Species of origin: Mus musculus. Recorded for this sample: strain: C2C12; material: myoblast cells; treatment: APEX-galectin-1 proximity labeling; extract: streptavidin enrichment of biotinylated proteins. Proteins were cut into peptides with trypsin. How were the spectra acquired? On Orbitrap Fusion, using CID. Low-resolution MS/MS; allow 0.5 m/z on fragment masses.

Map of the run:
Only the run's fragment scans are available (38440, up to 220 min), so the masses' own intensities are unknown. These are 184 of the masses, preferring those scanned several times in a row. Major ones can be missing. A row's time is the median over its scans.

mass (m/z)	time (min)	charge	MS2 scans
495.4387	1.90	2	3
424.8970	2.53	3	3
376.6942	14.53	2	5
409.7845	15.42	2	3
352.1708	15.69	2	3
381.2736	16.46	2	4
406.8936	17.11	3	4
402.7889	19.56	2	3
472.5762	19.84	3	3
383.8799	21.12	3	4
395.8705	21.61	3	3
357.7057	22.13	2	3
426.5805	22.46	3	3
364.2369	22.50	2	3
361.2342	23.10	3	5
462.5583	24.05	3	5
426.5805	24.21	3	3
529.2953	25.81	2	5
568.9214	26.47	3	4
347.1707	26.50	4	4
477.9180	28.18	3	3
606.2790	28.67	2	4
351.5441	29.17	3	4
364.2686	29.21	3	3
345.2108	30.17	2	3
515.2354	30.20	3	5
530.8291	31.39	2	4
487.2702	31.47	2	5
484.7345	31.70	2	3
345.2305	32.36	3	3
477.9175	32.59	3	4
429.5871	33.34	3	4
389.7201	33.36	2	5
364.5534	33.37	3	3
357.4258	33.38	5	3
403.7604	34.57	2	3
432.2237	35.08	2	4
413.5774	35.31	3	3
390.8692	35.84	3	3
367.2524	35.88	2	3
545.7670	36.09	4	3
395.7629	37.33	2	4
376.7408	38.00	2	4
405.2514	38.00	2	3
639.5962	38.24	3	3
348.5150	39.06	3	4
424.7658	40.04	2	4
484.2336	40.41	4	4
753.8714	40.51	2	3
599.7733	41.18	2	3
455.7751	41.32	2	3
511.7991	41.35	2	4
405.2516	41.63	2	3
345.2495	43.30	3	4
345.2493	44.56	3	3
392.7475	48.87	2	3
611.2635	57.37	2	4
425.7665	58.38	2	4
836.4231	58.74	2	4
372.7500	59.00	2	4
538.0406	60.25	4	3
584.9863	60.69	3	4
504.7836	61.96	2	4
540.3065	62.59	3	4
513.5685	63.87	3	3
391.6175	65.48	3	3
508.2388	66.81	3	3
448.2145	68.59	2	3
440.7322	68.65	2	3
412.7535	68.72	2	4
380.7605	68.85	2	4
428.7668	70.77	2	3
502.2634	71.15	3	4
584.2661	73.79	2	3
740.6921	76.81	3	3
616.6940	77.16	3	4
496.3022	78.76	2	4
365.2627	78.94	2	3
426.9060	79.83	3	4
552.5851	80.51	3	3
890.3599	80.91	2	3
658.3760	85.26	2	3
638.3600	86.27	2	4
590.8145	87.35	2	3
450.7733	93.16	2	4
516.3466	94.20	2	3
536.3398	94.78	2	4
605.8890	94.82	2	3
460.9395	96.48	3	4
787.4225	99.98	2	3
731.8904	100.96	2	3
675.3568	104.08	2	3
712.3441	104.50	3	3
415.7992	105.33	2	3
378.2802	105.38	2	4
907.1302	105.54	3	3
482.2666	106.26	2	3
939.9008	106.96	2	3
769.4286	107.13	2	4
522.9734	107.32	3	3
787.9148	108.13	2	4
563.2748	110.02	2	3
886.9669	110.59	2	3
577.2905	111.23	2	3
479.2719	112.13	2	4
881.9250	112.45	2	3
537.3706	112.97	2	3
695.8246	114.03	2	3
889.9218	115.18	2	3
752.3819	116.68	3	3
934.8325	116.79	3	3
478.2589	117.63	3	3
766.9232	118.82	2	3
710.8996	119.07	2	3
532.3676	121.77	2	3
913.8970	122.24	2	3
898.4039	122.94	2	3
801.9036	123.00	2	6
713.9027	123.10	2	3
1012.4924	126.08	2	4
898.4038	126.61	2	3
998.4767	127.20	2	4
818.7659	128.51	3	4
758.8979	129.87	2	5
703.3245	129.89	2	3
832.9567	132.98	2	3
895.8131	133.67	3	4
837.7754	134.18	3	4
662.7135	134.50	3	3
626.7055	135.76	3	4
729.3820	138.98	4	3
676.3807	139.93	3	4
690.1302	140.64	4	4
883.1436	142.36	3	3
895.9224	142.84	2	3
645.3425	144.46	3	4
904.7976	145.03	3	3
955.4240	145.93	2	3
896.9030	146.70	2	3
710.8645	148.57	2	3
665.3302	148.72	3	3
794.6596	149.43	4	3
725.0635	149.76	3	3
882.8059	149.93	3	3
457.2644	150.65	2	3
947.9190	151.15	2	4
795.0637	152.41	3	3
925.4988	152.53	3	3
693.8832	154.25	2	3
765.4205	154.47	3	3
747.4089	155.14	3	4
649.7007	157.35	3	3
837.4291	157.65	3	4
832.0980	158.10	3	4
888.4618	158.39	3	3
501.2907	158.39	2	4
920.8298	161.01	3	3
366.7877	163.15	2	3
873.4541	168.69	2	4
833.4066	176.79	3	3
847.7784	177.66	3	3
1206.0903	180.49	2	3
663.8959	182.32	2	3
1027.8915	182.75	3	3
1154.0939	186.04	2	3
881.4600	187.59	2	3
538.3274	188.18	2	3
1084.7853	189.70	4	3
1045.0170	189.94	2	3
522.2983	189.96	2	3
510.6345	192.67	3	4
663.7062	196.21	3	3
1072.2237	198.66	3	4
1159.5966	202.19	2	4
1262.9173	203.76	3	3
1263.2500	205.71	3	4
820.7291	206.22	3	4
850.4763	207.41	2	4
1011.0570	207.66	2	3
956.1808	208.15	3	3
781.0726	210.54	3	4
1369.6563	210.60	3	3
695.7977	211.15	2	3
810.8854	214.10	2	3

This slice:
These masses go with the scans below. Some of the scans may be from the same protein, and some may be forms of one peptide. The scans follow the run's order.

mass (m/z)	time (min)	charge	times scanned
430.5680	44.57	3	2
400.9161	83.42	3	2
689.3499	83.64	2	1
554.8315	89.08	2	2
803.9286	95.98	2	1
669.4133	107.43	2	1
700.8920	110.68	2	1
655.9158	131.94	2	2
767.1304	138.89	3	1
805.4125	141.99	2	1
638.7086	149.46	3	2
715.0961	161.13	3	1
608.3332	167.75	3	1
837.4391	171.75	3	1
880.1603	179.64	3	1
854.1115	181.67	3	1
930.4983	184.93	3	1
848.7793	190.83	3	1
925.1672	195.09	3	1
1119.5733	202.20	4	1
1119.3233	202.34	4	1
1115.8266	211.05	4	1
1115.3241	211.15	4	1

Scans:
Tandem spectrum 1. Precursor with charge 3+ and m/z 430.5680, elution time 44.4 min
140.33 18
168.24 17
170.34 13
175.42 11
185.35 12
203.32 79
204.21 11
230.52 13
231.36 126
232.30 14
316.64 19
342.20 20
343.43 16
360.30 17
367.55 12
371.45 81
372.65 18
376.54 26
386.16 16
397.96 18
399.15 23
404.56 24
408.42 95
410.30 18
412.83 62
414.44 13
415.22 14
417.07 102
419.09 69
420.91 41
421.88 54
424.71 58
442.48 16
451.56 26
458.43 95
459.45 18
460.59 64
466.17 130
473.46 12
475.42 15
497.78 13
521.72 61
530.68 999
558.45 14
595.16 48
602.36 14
Peak annotations:
m/z 371.45: y3
m/z 458.43: y4
m/z 466.17: y6++
m/z 530.68: y7++
m/z 595.16: y8++
m/z 231.36: b2
m/z 417.07: b5++
m/z 460.59: b6++
m/z 451.56: b6-H2O++
m/z 203.32: a2
m/z 459.45: y4 13C
Candidate peptides: {"TEEDK[TMT6plex]SPVR": 0.99}
Source protein: Mesothelin (Msln, Q61468)

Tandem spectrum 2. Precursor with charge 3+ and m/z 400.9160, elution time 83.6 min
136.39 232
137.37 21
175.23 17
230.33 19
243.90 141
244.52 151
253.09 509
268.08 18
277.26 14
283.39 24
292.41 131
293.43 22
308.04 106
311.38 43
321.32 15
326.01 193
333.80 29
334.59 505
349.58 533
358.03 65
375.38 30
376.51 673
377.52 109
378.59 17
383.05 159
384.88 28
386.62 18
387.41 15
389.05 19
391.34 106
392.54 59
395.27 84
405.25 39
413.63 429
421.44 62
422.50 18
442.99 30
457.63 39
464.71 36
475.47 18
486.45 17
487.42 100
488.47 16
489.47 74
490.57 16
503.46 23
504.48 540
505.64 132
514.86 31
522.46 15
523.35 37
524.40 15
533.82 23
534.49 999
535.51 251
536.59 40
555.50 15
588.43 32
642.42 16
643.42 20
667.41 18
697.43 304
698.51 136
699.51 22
Peak annotations:
m/z 376.51: y1
m/z 504.48: y2
m/z 253.09: y2++
m/z 334.59: y3++
m/z 421.44: b4
m/z 534.49: b5
m/z 697.43: b6
m/z 349.58: b6++
m/z 413.63: b7++
m/z 487.42: y2-NH3
m/z 395.27: parent-H2O+++
m/z 136.39: Imm-Y
m/z 377.52: y1 13C
m/z 422.50: b4 13C
m/z 488.47: y2-NH3 13C
m/z 505.64: y2 13C
m/z 535.51: b5 13C
m/z 698.51: b6 13C
Candidate peptides: {"HLGLLYQK[TMT6plex]": 0.85, "something else": 0.15}
Source protein: Mesothelin (Msln, Q61468)

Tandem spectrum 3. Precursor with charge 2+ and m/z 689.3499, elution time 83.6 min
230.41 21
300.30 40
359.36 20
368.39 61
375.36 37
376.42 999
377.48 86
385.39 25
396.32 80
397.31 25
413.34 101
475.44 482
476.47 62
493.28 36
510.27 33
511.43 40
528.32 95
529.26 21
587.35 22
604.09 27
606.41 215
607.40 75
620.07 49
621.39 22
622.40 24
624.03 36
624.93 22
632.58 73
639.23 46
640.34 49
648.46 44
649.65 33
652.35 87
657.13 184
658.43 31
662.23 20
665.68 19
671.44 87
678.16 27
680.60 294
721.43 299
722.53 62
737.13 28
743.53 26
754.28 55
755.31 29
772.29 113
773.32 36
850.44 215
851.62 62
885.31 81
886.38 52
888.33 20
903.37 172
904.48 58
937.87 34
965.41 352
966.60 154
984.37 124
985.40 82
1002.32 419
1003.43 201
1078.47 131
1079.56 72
Peak annotations:
m/z 376.42: y1
m/z 475.44: y2
m/z 606.41: y3
m/z 721.43: y4
m/z 850.44: y5
m/z 965.41: y6
m/z 1078.47: y7
m/z 300.30: b4
m/z 413.34: b5
m/z 528.32: b6
m/z 657.13: b7
m/z 772.29: b8
m/z 903.37: b9
m/z 1002.32: b10
m/z 396.32: b5-NH3
m/z 510.27: b6-H2O
m/z 639.23: b7-H2O
m/z 640.34: b7-NH3
m/z 754.28: b8-H2O
m/z 885.31: b9-H2O
m/z 984.37: b10-H2O
m/z 680.60: parent-H2O++
m/z 377.48: y1 13C
m/z 397.31: b5-NH3 13C
m/z 476.47: y2 13C
m/z 529.26: b6 13C
m/z 607.40: y3 13C
m/z 722.53: y4 13C
m/z 773.32: b8 13C
m/z 851.62: y5 13C
m/z 904.48: b9 13C
m/z 966.60: y6 13C
m/z 1003.43: b10 13C
m/z 1079.56: y7 13C
Candidate peptides: {"GGGQLDEDMVK[TMT6plex]": 0.99}
Source protein: Mesothelin (Msln, Q61468)

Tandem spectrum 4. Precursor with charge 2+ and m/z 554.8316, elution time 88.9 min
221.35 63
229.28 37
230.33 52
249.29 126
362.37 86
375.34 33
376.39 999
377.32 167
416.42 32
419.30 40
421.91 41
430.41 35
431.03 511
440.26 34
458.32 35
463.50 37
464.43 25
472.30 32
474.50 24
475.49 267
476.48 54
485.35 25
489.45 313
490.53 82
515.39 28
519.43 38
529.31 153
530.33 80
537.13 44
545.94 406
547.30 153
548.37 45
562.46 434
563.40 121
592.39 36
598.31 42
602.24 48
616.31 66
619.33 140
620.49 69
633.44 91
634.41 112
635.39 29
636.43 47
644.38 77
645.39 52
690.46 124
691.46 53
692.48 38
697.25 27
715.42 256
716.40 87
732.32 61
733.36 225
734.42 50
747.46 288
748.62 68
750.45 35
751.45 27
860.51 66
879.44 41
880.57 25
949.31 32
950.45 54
Peak annotations:
m/z 376.39: y1
m/z 475.49: y2
m/z 562.46: y3
m/z 633.44: y4
m/z 690.46: y5
m/z 747.46: y6
m/z 860.51: y7
m/z 431.03: y7++
m/z 249.29: b2
m/z 362.37: b3
m/z 419.30: b4
m/z 547.30: b6
m/z 634.41: b7
m/z 733.36: b8
m/z 529.31: b6-H2O
m/z 715.42: b8-H2O
m/z 545.94: parent-H2O++
m/z 377.32: y1 13C
m/z 548.37: b6 13C
m/z 563.40: y3 13C
m/z 635.39: b7 13C
m/z 691.46: y5 13C
m/z 716.40: b8-H2O 13C
m/z 734.42: b8 13C
m/z 748.62: y6 13C
Candidate peptides: {"TFLGGASVK[TMT6plex]": 0.99}
Source protein: Mesothelin (Msln, Q61468)

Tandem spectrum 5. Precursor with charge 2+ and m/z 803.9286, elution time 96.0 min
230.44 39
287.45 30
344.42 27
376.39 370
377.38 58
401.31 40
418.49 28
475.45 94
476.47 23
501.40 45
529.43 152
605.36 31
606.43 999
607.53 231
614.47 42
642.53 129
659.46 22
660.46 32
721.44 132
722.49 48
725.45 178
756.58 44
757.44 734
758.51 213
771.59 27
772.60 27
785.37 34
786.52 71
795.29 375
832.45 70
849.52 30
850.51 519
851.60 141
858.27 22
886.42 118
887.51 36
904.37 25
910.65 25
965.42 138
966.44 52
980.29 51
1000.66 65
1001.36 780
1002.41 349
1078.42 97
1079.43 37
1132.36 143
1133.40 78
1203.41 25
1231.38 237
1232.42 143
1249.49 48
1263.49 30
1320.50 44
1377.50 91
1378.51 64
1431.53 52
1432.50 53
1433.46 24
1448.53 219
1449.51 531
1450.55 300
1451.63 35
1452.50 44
Against scan 3, the neutral mass is about 229.16 Da heavier. The peaks in common include that scan's y1, y2, y3, y4, y5, y6 and y7. Moved by the same mass: that scan's b4 to 529.43, b5 to 642.53, b6 to 757.44, b7 to 886.42, b8 to 1001.36.
Peak annotations:
m/z 376.39: y1
m/z 475.45: y2
m/z 606.43: y3
m/z 721.44: y4
m/z 850.51: y5
m/z 965.42: y6
m/z 1078.42: y7
m/z 344.42: b2
m/z 401.31: b3
m/z 529.43: b4
m/z 642.53: b5
m/z 757.44: b6
m/z 886.42: b7
m/z 1001.36: b8
m/z 1132.36: b9
m/z 1231.38: b10
m/z 832.45: y5-H2O
m/z 501.40: a4
m/z 614.47: a5
m/z 795.29: parent-H2O++
m/z 377.38: y1 13C
m/z 476.47: y2 13C
m/z 607.53: y3 13C
m/z 722.49: y4 13C
m/z 758.51: b6 13C
m/z 851.60: y5 13C
m/z 887.51: b7 13C
m/z 966.44: y6 13C
m/z 1002.41: b8 13C
m/z 1079.43: y7 13C
m/z 1133.40: b9 13C
m/z 1232.42: b10 13C
Candidate peptides: {"[TMT6plex]-GGGQLDEDMVK[TMT6plex]": 0.99}
Source protein: Mesothelin (Msln, Q61468)

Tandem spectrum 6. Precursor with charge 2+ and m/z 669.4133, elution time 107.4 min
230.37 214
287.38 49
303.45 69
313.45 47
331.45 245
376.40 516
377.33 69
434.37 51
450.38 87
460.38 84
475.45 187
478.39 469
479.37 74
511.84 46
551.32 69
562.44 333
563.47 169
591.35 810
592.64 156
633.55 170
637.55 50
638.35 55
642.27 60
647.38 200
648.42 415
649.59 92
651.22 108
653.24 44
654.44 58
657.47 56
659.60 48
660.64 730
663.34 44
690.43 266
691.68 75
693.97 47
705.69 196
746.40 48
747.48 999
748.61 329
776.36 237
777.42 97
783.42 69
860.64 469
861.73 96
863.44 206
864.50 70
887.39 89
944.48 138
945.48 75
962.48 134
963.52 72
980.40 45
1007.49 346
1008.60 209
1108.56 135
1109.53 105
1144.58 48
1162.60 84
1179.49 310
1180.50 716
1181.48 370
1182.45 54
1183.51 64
Relative to scan 4, this peptide measures about 229.16 Da heavier. The peaks in common include scan 4's y1, y2, y3, y4, y5, y6 and y7. Shifted by that mass: scan 4's b2 to 478.39, b3 to 591.35, b4 to 648.42, b6 to 776.36, b7 to 863.44.
Peak annotations:
m/z 376.40: y1
m/z 475.45: y2
m/z 562.44: y3
m/z 633.55: y4
m/z 690.43: y5
m/z 747.48: y6
m/z 860.64: y7
m/z 1007.49: y8
m/z 331.45: b1
m/z 478.39: b2
m/z 591.35: b3
m/z 648.42: b4
m/z 705.69: b5
m/z 776.36: b6
m/z 863.44: b7
m/z 962.48: b8
m/z 460.38: b2-H2O
m/z 944.48: b8-H2O
m/z 303.45: a1
m/z 450.38: a2
m/z 660.64: parent-H2O++
m/z 377.33: y1 13C
m/z 479.37: b2 13C
m/z 649.59: b4 13C
m/z 748.61: y6 13C
m/z 777.42: b6 13C
m/z 861.73: y7 13C
m/z 864.50: b7 13C
m/z 945.48: b8-H2O 13C
m/z 963.52: b8 13C
m/z 1008.60: y8 13C
Candidate peptides: {"[TMT6plex]-TFLGGASVK[TMT6plex]": 0.99}
Source protein: Mesothelin (Msln, Q61468)

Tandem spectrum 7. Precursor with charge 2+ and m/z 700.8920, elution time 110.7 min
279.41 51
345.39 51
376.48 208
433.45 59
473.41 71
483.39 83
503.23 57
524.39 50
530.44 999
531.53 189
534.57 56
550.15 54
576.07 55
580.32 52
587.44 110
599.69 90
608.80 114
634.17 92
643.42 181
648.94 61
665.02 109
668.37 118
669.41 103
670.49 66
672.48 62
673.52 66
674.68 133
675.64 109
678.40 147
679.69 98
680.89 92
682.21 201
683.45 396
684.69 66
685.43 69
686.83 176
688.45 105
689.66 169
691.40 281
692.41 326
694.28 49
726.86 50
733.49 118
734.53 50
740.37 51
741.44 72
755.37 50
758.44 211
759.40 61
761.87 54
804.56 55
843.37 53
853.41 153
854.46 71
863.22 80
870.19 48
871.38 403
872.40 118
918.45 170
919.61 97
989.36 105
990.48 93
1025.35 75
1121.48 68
Peak annotations:
m/z 376.48: y1
m/z 433.45: y2
m/z 530.44: y3
m/z 643.42: y4
m/z 758.44: y5
m/z 918.45: y6
m/z 989.36: y7
m/z 580.32: y9++
m/z 608.80: y10++
m/z 483.39: b6
m/z 871.38: b9
m/z 1025.35: b11
m/z 741.44: y5-NH3
m/z 853.41: b9-H2O
m/z 531.53: y3 13C
m/z 759.40: y5 13C
m/z 854.46: b9-H2O 13C
m/z 872.40: b9 13C
m/z 919.61: y6 13C
Candidate peptides: {"ALGGLAC[Carbamidomethyl]DLPGK[TMT6plex]": 0.99}
Source protein: Mesothelin (Msln, Q61468)

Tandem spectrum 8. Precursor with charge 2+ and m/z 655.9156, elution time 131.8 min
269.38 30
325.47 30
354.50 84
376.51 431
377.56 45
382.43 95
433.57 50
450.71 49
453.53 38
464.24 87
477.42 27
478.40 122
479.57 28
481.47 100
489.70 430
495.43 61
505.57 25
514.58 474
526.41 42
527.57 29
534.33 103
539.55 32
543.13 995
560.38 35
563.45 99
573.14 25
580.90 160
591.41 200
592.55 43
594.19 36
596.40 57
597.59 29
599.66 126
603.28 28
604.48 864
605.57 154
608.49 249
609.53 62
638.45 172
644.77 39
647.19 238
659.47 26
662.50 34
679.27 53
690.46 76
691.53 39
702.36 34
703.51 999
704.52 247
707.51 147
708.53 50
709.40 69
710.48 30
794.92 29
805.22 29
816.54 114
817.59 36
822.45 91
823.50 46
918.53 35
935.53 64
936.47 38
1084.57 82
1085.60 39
Peak annotations:
m/z 376.51: y1
m/z 489.70: y2
m/z 604.48: y3
m/z 703.51: y4
m/z 816.54: y5
m/z 514.58: y7++
m/z 1084.57: y8
m/z 543.13: y8++
m/z 599.66: y9++
m/z 495.43: b5
m/z 608.49: b6
m/z 707.51: b7
m/z 822.45: b8
m/z 935.53: b9
m/z 477.42: b5-H2O
m/z 478.40: b5-NH3
m/z 591.41: b6-NH3
m/z 690.46: b7-NH3
m/z 918.53: b9-NH3
m/z 647.19: parent-H2O++
m/z 377.56: y1 13C
m/z 479.57: b5-NH3 13C
m/z 592.55: b6-NH3 13C
m/z 605.57: y3 13C
m/z 609.53: b6 13C
m/z 691.53: b7-NH3 13C
m/z 704.52: y4 13C
m/z 708.53: b7 13C
m/z 817.59: y5 13C
m/z 823.50: b8 13C
m/z 936.47: b9 13C
m/z 1085.60: y8 13C
Candidate peptides: {"LLGPNIVDLK[TMT6plex]": 0.99}
Source protein: Mesothelin (Msln, Q61468)

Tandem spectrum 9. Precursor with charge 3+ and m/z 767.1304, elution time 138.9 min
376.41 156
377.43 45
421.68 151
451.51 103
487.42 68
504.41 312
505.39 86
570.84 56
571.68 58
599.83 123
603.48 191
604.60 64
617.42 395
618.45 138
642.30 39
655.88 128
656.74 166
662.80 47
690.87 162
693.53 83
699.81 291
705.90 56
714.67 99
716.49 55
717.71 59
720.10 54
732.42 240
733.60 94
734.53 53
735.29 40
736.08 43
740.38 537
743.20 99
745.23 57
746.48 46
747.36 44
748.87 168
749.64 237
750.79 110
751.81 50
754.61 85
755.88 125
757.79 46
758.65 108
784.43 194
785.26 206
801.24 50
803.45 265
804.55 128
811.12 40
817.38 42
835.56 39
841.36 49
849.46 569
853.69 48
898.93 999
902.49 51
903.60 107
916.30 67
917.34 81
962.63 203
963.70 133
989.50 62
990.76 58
Peak annotations:
m/z 376.41: y1
m/z 504.41: y2
m/z 603.48: y3
m/z 732.42: y4
m/z 803.45: y5
m/z 902.49: y6
m/z 989.50: y7
m/z 599.83: b9++
m/z 655.88: b10++
m/z 699.81: b11++
m/z 784.43: b13++
m/z 849.46: b14++
m/z 898.93: b15++
m/z 962.63: b16++
m/z 487.42: y2-NH3
m/z 740.38: b12-H2O++ or b12-NH3++
m/z 377.43: y1 13C
m/z 505.39: y2 13C
m/z 604.60: y3 13C
m/z 733.60: y4 13C
m/z 804.55: y5 13C
Candidate peptides: {"[TMT6plex]-RLQVDSLVGLSVAEVQK[TMT6plex]": 0.99}
Source protein: Mesothelin (Msln, Q61468)

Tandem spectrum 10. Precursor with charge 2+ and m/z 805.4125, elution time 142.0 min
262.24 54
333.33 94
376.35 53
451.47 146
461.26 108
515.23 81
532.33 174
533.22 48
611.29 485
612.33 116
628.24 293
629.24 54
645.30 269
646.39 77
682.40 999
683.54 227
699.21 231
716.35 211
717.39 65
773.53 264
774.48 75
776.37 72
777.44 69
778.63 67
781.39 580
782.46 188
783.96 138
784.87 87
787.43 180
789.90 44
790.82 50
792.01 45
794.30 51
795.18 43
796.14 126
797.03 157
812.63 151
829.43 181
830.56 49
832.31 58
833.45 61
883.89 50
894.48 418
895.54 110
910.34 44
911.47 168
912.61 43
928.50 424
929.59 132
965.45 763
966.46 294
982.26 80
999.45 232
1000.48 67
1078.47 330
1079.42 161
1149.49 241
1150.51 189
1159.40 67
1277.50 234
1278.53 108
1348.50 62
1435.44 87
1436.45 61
Peak annotations:
m/z 611.29: y4
m/z 682.40: y5
m/z 781.39: y6
m/z 894.48: y7
m/z 965.45: y8
m/z 1078.47: y9
m/z 1149.49: y10
m/z 262.24: b2
m/z 461.26: b4
m/z 532.33: b5
m/z 645.30: b6
m/z 716.35: b7
m/z 829.43: b8
m/z 928.50: b9
m/z 999.45: b10
m/z 1159.40: b11
m/z 515.23: b5-NH3
m/z 628.24: b6-NH3
m/z 699.21: b7-NH3
m/z 910.34: b9-H2O
m/z 911.47: b9-NH3
m/z 533.22: b5 13C
m/z 612.33: y4 13C
m/z 629.24: b6-NH3 13C
m/z 646.39: b6 13C
m/z 683.54: y5 13C
m/z 717.39: b7 13C
m/z 782.46: y6 13C
m/z 830.56: b8 13C
m/z 895.54: y7 13C
m/z 912.61: b9-NH3 13C
m/z 929.59: b9 13C
m/z 966.46: y8 13C
m/z 1000.48: b10 13C
m/z 1079.42: y9 13C
m/z 1150.51: y10 13C
Candidate peptides: {"M[Oxidation]NAQAIALVAC[Carbamidomethyl]YLR": 0.99}
Source protein: Mesothelin (Msln, Q61468)

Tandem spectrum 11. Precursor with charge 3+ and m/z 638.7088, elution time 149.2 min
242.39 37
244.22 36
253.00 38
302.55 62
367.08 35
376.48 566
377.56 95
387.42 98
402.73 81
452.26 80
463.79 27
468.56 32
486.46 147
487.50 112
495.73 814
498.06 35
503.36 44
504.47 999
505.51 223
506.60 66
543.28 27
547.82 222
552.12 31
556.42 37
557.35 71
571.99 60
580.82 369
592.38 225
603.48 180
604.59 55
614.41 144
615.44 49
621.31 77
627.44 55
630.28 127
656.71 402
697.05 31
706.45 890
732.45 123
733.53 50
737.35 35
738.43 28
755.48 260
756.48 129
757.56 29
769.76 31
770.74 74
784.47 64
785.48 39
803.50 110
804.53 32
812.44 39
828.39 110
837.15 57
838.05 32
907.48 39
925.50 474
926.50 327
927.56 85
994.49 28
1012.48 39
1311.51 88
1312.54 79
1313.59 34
Compared with scan 9, this peptide measures about 385.26 Da lighter. Recurring here: that scan's y1, y2, y3, y4 and y5. Shifted by that mass, divided by the ion's charge: scan 9's b14++ to 656.71 (b13++ here).
Peak annotations:
m/z 376.48: y1
m/z 504.47: y2
m/z 603.48: y3
m/z 732.45: y4
m/z 803.50: y5
m/z 402.73: y5++
m/z 495.73: y7++
m/z 552.12: y8++
m/z 580.82: y9++
m/z 630.28: y10++
m/z 837.15: y14++
m/z 242.39: b2
m/z 543.28: b5
m/z 755.48: b7
m/z 812.44: b8
m/z 925.50: b9
m/z 1012.48: b10
m/z 556.42: b11++
m/z 1311.51: b13
m/z 656.71: b13++
m/z 486.46: y2-H2O
m/z 697.05: b14-H2O++
m/z 828.39: y14-H2O++ or y14-NH3++
m/z 377.56: y1 13C
m/z 505.51: y2 13C
m/z 604.59: y3 13C
m/z 733.53: y4 13C
m/z 756.48: b7 13C
m/z 804.53: y5 13C
m/z 926.50: b9 13C
m/z 1312.54: b13 13C
Candidate peptides: {"LQVDSLVGLSVAEVQK[TMT6plex]": 0.99}
Source protein: Mesothelin (Msln, Q61468)

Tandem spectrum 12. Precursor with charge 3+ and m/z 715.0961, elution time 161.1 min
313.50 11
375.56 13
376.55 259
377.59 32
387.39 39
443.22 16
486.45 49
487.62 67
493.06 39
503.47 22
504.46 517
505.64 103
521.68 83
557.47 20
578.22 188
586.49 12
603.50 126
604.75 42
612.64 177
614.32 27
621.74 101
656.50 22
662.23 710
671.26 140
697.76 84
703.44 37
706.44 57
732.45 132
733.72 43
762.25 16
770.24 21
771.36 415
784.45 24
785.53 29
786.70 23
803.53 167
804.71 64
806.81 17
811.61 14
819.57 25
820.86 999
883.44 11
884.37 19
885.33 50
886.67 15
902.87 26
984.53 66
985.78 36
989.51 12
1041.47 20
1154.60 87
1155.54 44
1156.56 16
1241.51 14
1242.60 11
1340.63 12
Relative to scan 11, the neutral mass is about 229.16 Da heavier. The peaks in common include that scan's y1, y2, y3, y4 and y5. Shifted by that mass, divided by the ion's charge: scan 11's b7 to 984.53, b8 to 1041.47, b9 to 1154.60, b11++ to 671.26, b13++ to 771.36.
Peak annotations:
m/z 376.55: y1
m/z 504.46: y2
m/z 603.50: y3
m/z 732.45: y4
m/z 803.53: y5
m/z 984.53: b7
m/z 1041.47: b8
m/z 521.68: b8++
m/z 1154.60: b9
m/z 578.22: b9++
m/z 621.74: b10++
m/z 671.26: b11++
m/z 706.44: b12++
m/z 771.36: b13++
m/z 820.86: b14++
m/z 785.53: y5-H2O
m/z 612.64: b10-H2O++
m/z 662.23: b11-H2O++
m/z 697.76: b12-H2O++
m/z 377.59: y1 13C
m/z 505.64: y2 13C
m/z 804.71: y5 13C
m/z 1155.54: b9 13C
Candidate peptides: {"[TMT6plex]-LQVDSLVGLSVAEVQK[TMT6plex]": 0.99}
Source protein: Mesothelin (Msln, Q61468)

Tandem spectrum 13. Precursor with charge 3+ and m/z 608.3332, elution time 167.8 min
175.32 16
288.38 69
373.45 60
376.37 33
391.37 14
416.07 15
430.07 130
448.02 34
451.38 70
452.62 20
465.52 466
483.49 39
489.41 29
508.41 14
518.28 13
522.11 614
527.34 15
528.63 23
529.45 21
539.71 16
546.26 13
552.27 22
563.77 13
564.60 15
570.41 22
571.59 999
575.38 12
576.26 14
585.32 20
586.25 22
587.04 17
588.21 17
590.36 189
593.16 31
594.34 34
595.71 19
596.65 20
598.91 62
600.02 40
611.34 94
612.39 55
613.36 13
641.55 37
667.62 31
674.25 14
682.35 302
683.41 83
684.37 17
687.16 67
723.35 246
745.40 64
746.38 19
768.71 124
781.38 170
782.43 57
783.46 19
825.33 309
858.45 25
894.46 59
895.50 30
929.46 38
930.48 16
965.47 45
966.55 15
Against scan 10, the neutral mass is about 213.17 Da heavier. The peaks in common include that scan's y4, y5, y6, y7 and y8. Moved by the same mass: scan 10's b5 to 745.40, b6 to 858.45, b7 to 929.46.
Peak annotations:
m/z 451.38: y3
m/z 611.34: y4
m/z 682.35: y5
m/z 781.38: y6
m/z 894.46: y7
m/z 448.02: y7++
m/z 965.47: y8
m/z 483.49: y8++
m/z 745.40: b5
m/z 858.45: b6
m/z 430.07: b6++
m/z 929.46: b7
m/z 465.52: b7++
m/z 522.11: b8++
m/z 571.59: b9++
m/z 768.71: b12++
m/z 825.33: b13++
m/z 594.34: y4-NH3
m/z 723.35: y13-NH3++
m/z 683.41: y5 13C
m/z 746.38: b5 13C
m/z 782.43: y6 13C
m/z 895.50: y7 13C
m/z 930.48: b7 13C
m/z 966.55: y8 13C
Candidate peptides: {"[TMT6plex]-MNAQAIALVAC[Carbamidomethyl]YLR": 0.99}
Source protein: Mesothelin (Msln, Q61468)

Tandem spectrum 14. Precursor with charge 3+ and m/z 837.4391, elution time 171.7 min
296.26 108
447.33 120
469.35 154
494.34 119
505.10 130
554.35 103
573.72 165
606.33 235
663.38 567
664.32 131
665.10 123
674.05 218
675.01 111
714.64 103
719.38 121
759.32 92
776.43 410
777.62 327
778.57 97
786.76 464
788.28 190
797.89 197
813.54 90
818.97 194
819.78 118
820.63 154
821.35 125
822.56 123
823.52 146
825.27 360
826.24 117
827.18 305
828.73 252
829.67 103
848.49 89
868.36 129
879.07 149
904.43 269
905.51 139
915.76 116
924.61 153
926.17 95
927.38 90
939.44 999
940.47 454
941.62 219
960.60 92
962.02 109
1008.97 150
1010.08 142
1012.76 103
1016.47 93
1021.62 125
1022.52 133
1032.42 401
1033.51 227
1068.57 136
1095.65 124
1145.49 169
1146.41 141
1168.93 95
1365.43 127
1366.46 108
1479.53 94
Peak annotations:
m/z 469.35: y3
m/z 606.33: y4
m/z 663.38: y5
m/z 904.43: y7
m/z 1032.42: y8
m/z 1145.49: y9
m/z 786.76: y13++
m/z 960.60: y16++
m/z 1008.97: y17++
m/z 494.34: b2
m/z 719.38: b4
m/z 939.44: b6
m/z 924.61: b14++
m/z 1021.62: b16++
m/z 1168.93: b18++
m/z 1012.76: b16-H2O++
m/z 759.32: b5-NH3 or y6-NH3
m/z 776.43: y6 or b5
m/z 868.36: y14++ or b13++
m/z 664.32: y5 13C
m/z 905.51: y7 13C
m/z 940.47: b6 13C
m/z 1033.51: y8 13C
m/z 1146.41: y9 13C
Candidate peptides: {"[TMT6plex]-TYPQGYPESLIQQLGHFFR": 0.99}
Source protein: Mesothelin (Msln, Q61468)

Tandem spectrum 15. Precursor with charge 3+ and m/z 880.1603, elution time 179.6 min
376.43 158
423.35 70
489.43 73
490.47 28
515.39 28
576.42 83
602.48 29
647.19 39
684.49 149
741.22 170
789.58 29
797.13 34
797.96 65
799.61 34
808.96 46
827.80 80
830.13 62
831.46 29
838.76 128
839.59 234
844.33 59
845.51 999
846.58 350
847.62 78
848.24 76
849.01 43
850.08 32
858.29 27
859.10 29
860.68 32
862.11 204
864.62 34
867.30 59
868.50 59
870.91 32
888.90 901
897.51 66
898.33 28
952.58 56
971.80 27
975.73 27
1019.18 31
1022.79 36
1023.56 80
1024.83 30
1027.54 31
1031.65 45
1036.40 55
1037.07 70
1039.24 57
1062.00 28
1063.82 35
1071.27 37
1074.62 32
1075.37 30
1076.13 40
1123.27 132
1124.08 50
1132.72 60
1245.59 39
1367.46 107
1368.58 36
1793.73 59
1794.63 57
Peak annotations:
m/z 376.43: y1
m/z 489.43: y2
m/z 576.42: y3
m/z 845.51: y6
m/z 423.35: y6++
m/z 1036.40: y18++
m/z 867.30: b8
m/z 1367.46: b13
m/z 684.49: b13++
m/z 741.22: b14++
m/z 848.24: b16++
m/z 897.51: b17++
m/z 838.76: b16-H2O++
m/z 888.90: b17-H2O++
m/z 1123.27: b22-H2O++
m/z 490.47: y2 13C
m/z 846.58: y6 13C
m/z 1368.58: b13 13C
Candidate peptides: {"NLGPWGELATDNVILTVPTASLK[TMT6plex]": 0.90}
Source protein: TRPM8 channel-associated factor 2 (Tcaf2, Q921K8)

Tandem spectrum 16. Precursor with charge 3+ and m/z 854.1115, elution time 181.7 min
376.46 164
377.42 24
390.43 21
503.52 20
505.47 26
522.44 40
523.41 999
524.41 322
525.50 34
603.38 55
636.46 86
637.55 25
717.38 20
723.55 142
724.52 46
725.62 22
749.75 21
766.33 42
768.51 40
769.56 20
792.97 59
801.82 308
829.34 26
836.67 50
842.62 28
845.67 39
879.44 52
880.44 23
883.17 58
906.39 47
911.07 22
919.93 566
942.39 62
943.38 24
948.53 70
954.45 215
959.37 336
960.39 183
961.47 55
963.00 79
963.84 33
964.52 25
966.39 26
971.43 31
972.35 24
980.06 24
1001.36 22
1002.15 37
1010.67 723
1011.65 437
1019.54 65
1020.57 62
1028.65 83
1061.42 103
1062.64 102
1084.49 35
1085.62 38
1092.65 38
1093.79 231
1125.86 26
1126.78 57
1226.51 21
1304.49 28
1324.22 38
Peak annotations:
m/z 376.46: y1
m/z 523.41: y2
m/z 636.46: y3
m/z 723.55: y4
m/z 836.67: y5
m/z 1093.79: y7
m/z 801.82: y11++
m/z 1085.62: y16++
m/z 603.38: b5
m/z 717.38: b6
m/z 959.37: b8
m/z 919.93: b15++
m/z 963.00: b16++
m/z 1019.54: b17++
m/z 1010.67: b17-H2O++
m/z 377.42: y1 13C
m/z 524.41: y2 13C
m/z 637.55: y3 13C
m/z 724.52: y4 13C
m/z 960.39: b8 13C
Candidate peptides: {"QM[Oxidation]DLVNEIPFTYEQLSIFK[TMT6plex]": 0.99}
Source protein: Mesothelin (Msln, Q61468)

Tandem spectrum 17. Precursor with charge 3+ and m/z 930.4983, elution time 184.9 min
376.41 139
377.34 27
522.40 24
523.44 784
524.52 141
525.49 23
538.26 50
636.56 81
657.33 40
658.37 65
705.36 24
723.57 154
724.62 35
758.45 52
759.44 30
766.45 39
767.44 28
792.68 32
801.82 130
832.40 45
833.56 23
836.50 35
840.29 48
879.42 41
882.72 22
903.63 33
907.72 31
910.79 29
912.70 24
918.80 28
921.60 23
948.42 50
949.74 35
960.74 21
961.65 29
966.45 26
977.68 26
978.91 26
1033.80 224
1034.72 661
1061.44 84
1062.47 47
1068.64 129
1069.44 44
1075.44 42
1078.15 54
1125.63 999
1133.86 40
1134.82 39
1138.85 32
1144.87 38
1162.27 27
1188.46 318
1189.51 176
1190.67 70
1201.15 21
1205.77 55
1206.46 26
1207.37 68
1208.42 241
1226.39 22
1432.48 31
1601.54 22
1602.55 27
Relative to scan 16, this peptide measures about 229.16 Da heavier. Recurring here: scan 16's y1, y2, y3, y4 and y11++. Moved by the same mass: scan 16's b5 to 832.40.
Peak annotations:
m/z 376.41: y1
m/z 523.44: y2
m/z 636.56: y3
m/z 723.57: y4
m/z 801.82: y11++
m/z 832.40: b5
m/z 977.68: b14++
m/z 758.45: b11-H2O++
m/z 1068.64: b16-H2O++
m/z 377.34: y1 13C
m/z 524.52: y2 13C
m/z 724.62: y4 13C
m/z 833.56: b5 13C
Candidate peptides: {"[TMT6plex]-QM[Oxidation]DLVNEIPFTYEQLSIFK[TMT6plex]": 0.99}
Source protein: Mesothelin (Msln, Q61468)

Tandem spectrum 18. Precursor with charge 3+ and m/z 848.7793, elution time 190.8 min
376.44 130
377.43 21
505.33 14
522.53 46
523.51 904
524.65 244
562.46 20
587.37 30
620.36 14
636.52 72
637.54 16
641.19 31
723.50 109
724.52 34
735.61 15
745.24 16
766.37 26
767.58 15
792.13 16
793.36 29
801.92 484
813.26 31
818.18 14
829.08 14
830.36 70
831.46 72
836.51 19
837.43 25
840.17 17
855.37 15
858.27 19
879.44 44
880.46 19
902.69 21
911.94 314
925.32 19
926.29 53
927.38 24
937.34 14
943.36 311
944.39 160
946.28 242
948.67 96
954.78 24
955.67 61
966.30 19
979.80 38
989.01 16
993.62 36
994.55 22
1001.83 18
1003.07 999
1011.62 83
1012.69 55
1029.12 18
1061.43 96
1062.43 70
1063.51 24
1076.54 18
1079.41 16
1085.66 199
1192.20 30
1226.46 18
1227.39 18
Compared with scan 16, this peptide measures about 16.00 Da lighter. Shared peaks include scan 16's y1, y2, y3, y4 and y11++. Moved by the same mass, divided by the ion's charge: that scan's b5 to 587.37, b8 to 943.36, b17++ to 1011.62.
Peak annotations:
m/z 376.44: y1
m/z 523.51: y2
m/z 636.52: y3
m/z 723.50: y4
m/z 801.92: y11++
m/z 979.80: y14++
m/z 587.37: b5
m/z 830.36: b7
m/z 943.36: b8
m/z 1011.62: b17++
m/z 902.69: b15-H2O++
m/z 946.28: b16-H2O++
m/z 377.43: y1 13C
m/z 524.65: y2 13C
m/z 637.54: y3 13C
m/z 724.52: y4 13C
m/z 944.39: b8 13C
Candidate peptides: {"QMDLVNEIPFTYEQLSIFK[TMT6plex]": 0.99}
Source protein: Mesothelin (Msln, Q61468)

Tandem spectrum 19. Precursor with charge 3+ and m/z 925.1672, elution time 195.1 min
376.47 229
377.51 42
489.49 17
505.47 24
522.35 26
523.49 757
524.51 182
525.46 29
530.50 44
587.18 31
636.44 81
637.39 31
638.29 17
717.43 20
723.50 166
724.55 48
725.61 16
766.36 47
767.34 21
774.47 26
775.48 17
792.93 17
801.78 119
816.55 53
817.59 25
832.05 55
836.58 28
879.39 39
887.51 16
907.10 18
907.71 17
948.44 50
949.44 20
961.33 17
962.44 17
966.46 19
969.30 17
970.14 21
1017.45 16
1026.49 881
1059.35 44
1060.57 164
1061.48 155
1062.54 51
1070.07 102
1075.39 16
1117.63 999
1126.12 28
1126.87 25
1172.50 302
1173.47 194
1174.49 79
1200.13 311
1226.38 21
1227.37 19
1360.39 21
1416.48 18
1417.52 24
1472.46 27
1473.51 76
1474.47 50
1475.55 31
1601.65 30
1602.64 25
Relative to scan 18, the neutral mass is about 229.16 Da heavier. Shared peaks include scan 18's y1, y2, y3, y4 and y11++. Shifted by that mass, divided by the ion's charge: scan 18's b5 to 816.55, b8 to 1172.50, b17++ to 1126.12.
Peak annotations:
m/z 376.47: y1
m/z 523.49: y2
m/z 636.44: y3
m/z 723.50: y4
m/z 836.58: y5
m/z 801.78: y11++
m/z 717.43: b4
m/z 816.55: b5
m/z 1172.50: b8
m/z 1026.49: b15++
m/z 1126.12: b17++
m/z 505.47: y2-H2O
m/z 832.05: b12-H2O++
m/z 1060.57: b16-H2O++
m/z 377.51: y1 13C
m/z 524.51: y2 13C
m/z 637.39: y3 13C
m/z 724.55: y4 13C
m/z 817.59: b5 13C
m/z 1173.47: b8 13C
Candidate peptides: {"[TMT6plex]-QMDLVNEIPFTYEQLSIFK[TMT6plex]": 0.99}
Source protein: Mesothelin (Msln, Q61468)

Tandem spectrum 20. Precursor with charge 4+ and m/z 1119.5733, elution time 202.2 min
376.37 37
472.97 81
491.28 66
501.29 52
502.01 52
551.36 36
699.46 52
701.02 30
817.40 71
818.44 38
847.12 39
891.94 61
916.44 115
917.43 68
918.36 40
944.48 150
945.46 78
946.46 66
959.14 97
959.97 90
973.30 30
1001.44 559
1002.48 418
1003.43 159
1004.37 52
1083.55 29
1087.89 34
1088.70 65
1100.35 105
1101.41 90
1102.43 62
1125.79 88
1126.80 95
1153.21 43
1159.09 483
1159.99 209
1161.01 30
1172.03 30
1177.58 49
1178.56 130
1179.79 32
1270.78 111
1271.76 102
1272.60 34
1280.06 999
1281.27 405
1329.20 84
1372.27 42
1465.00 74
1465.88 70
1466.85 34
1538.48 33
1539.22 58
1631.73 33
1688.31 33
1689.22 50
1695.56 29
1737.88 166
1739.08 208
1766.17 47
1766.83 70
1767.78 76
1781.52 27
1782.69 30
Peak annotations:
m/z 376.37: y1
m/z 491.28: y2
m/z 944.48: y6
m/z 472.97: y6++
m/z 1001.44: y7
m/z 501.29: y7++
m/z 959.14: y15++
m/z 699.46: b5
m/z 1280.06: b21++
m/z 1372.27: b23++
m/z 1631.73: b27++
m/z 1688.31: b28++
m/z 1737.88: b29++
m/z 1083.55: y8-NH3
m/z 1100.35: y8 or y27-H2O+++
m/z 1178.56: b19-NH3++ or b19-H2O++
m/z 945.46: y6 13C
m/z 1002.48: y7 13C
Candidate peptides: {"[TMT6plex]-ALGDIPLSYLC[Carbamidomethyl]DFSPQ[Deamidated]DLHSVPSSVM[Oxidation]WLVGPQDLDK[TMT6plex]": 0.40, "[TMT6plex]-ALGDIPLSYLC[Carbamidomethyl]DFSPQDLHSVPSSVM[Oxidation]WLVGPQDLDK[TMT6plex] selected as M+1": 0.15, "something else": 0.45}
Deamidation and a 13C precursor both add about 1 Da.
Source protein: Mesothelin (Msln, Q61468), if the peptide is right

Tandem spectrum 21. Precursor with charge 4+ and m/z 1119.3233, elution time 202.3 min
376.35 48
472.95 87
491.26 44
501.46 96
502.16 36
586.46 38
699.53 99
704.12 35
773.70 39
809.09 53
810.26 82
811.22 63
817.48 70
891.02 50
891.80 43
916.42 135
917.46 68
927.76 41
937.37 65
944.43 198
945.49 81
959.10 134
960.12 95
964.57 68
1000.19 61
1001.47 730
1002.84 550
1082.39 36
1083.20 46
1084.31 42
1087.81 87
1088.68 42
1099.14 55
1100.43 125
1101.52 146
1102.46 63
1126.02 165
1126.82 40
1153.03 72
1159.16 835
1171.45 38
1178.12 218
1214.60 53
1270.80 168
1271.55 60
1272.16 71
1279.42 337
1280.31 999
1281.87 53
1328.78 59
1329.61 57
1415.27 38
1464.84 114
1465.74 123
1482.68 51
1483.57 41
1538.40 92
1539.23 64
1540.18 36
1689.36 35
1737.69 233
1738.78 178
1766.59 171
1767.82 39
Peak annotations:
m/z 376.35: y1
m/z 491.26: y2
m/z 944.43: y6
m/z 472.95: y6++
m/z 1001.47: y7
m/z 501.46: y7++
m/z 1100.43: y8
m/z 959.10: y15++
m/z 699.53: b5
m/z 1279.42: b21++
m/z 1415.27: b24++
m/z 1464.84: b25++
m/z 1538.40: b26++
m/z 1737.69: b29++
m/z 1270.80: b21-H2O++
m/z 945.49: y6 13C
Candidate peptides: {"[TMT6plex]-ALGDIPLSYLC[Carbamidomethyl]DFSPQDLHSVPSSVM[Oxidation]WLVGPQDLDK[TMT6plex]": 0.90}
Source protein: Mesothelin (Msln, Q61468)

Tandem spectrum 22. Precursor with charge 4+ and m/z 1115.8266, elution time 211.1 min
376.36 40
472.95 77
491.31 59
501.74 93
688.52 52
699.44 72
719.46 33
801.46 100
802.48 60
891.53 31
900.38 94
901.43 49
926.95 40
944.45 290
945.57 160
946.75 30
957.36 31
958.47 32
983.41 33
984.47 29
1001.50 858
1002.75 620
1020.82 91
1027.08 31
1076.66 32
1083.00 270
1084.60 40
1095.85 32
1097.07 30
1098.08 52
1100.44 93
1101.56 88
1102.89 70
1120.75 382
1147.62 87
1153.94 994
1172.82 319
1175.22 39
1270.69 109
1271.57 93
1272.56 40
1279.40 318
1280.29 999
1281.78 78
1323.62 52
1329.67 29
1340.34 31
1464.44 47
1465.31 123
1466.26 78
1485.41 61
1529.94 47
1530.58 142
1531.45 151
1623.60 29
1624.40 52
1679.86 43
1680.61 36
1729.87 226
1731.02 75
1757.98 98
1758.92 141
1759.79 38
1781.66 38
Peak annotations:
m/z 376.36: y1
m/z 491.31: y2
m/z 719.46: y4
m/z 944.45: y6
m/z 1001.50: y7
m/z 501.74: y7++
m/z 1100.44: y8
m/z 699.44: b5
m/z 1781.66: b14
m/z 1279.40: b21++
m/z 1679.86: b28++
m/z 1729.87: b29++
m/z 1757.98: b30++
m/z 983.41: y7-H2O
m/z 1270.69: b21-H2O++
m/z 1530.58: y11 or b26++
m/z 945.57: y6 13C
Candidate peptides: {"[TMT6plex]-ALGDIPLSYLC[Carbamidomethyl]DFSPQDLHSVPSSVMWLVGPQDLDK[TMT6plex] selected as M+2": 0.90}
Source protein: Mesothelin (Msln, Q61468)

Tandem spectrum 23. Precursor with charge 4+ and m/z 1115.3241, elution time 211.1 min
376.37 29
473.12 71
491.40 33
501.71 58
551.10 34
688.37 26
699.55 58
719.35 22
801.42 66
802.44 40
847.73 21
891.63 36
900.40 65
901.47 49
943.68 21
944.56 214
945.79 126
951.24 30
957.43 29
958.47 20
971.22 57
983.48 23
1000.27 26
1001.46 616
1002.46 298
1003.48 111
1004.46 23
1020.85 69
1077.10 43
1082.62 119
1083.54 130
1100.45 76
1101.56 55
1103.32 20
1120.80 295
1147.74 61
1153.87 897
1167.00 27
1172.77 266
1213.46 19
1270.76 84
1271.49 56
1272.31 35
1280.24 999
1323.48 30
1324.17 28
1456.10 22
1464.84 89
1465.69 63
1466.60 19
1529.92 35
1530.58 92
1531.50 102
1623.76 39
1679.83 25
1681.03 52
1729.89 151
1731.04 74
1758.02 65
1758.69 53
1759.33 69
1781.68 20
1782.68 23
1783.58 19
Against scan 21, the neutral mass is about 16.00 Da lighter. Shared peaks include that scan's b25++, y1, y2, y6, y7 and y8.
Peak annotations:
m/z 376.37: y1
m/z 491.40: y2
m/z 719.35: y4
m/z 944.56: y6
m/z 1001.46: y7
m/z 1100.45: y8
m/z 1213.46: y9
m/z 971.22: y24+++
m/z 1781.68: b14
m/z 1464.84: b25++
m/z 1679.83: b28++
m/z 1758.02: b30++
m/z 983.48: y7-H2O
m/z 1082.62: y8-H2O
m/z 1083.54: y8-NH3
m/z 1270.76: b21-H2O++
m/z 1530.58: y11 or b26++
m/z 1002.46: y7 13C
m/z 1101.56: y8 13C
m/z 1782.68: b14 13C
Candidate peptides: {"[TMT6plex]-ALGDIPLSYLC[Carbamidomethyl]DFSPQDLHSVPSSVMWLVGPQDLDK[TMT6plex]": 0.90}
Source protein: Mesothelin (Msln, Q61468)

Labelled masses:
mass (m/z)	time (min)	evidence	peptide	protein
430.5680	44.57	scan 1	TEEDK[TMT6plex]SPVR	Msln
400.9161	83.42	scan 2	HLGLLYQK[TMT6plex]	Msln
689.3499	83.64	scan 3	GGGQLDEDMVK[TMT6plex]	Msln
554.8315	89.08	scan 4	TFLGGASVK[TMT6plex]	Msln
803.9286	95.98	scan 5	[TMT6plex]-GGGQLDEDMVK[TMT6plex]	Msln
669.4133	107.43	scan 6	[TMT6plex]-TFLGGASVK[TMT6plex]	Msln
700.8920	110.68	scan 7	ALGGLAC[Carbamidomethyl]DLPGK[TMT6plex]	Msln
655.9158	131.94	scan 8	LLGPNIVDLK[TMT6plex]	Msln
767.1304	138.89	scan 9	[TMT6plex]-RLQVDSLVGLSVAEVQK[TMT6plex]	Msln
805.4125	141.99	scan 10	M[Oxidation]NAQAIALVAC[Carbamidomethyl]YLR	Msln
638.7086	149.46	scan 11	LQVDSLVGLSVAEVQK[TMT6plex]	Msln
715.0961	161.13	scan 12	[TMT6plex]-LQVDSLVGLSVAEVQK[TMT6plex]	Msln
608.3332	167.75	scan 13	[TMT6plex]-MNAQAIALVAC[Carbamidomethyl]YLR	Msln
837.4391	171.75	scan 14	[TMT6plex]-TYPQGYPESLIQQLGHFFR	Msln
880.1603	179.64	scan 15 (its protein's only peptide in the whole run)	NLGPWGELATDNVILTVPTASLK[TMT6plex]	Tcaf2 (rests on one peptide)
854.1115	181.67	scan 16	QM[Oxidation]DLVNEIPFTYEQLSIFK[TMT6plex]	Msln
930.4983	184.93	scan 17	[TMT6plex]-QM[Oxidation]DLVNEIPFTYEQLSIFK[TMT6plex]	Msln
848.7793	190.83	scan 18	QMDLVNEIPFTYEQLSIFK[TMT6plex]	Msln
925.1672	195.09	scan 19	[TMT6plex]-QMDLVNEIPFTYEQLSIFK[TMT6plex]	Msln
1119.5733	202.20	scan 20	[TMT6plex]-ALGDIPLSYLC[Carbamidomethyl]DFSPQ[Deamidated]DLHSVPSSVM[Oxidation]WLVGPQDLDK[TMT6plex] (only a guess)	Msln, if the peptide is right
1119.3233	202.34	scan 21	[TMT6plex]-ALGDIPLSYLC[Carbamidomethyl]DFSPQDLHSVPSSVM[Oxidation]WLVGPQDLDK[TMT6plex]	Msln
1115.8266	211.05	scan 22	[TMT6plex]-ALGDIPLSYLC[Carbamidomethyl]DFSPQDLHSVPSSVMWLVGPQDLDK[TMT6plex] selected as M+2	Msln
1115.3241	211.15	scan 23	[TMT6plex]-ALGDIPLSYLC[Carbamidomethyl]DFSPQDLHSVPSSVMWLVGPQDLDK[TMT6plex]	Msln

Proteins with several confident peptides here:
- Scans 1, 2, 3, 4, 5, 6, 7, 8, 9, 10, 11, 12, 13, 14, 16, 17, 18, 19, 21, 22 and 23: 12 peptides of Mesothelin (Msln, Q61468). These scans cover residues 186-197, 337-355, 361-379, 409-469, 474-481, 500-508 and 527-562 of its 625 residues. Scan 20 may belong here too.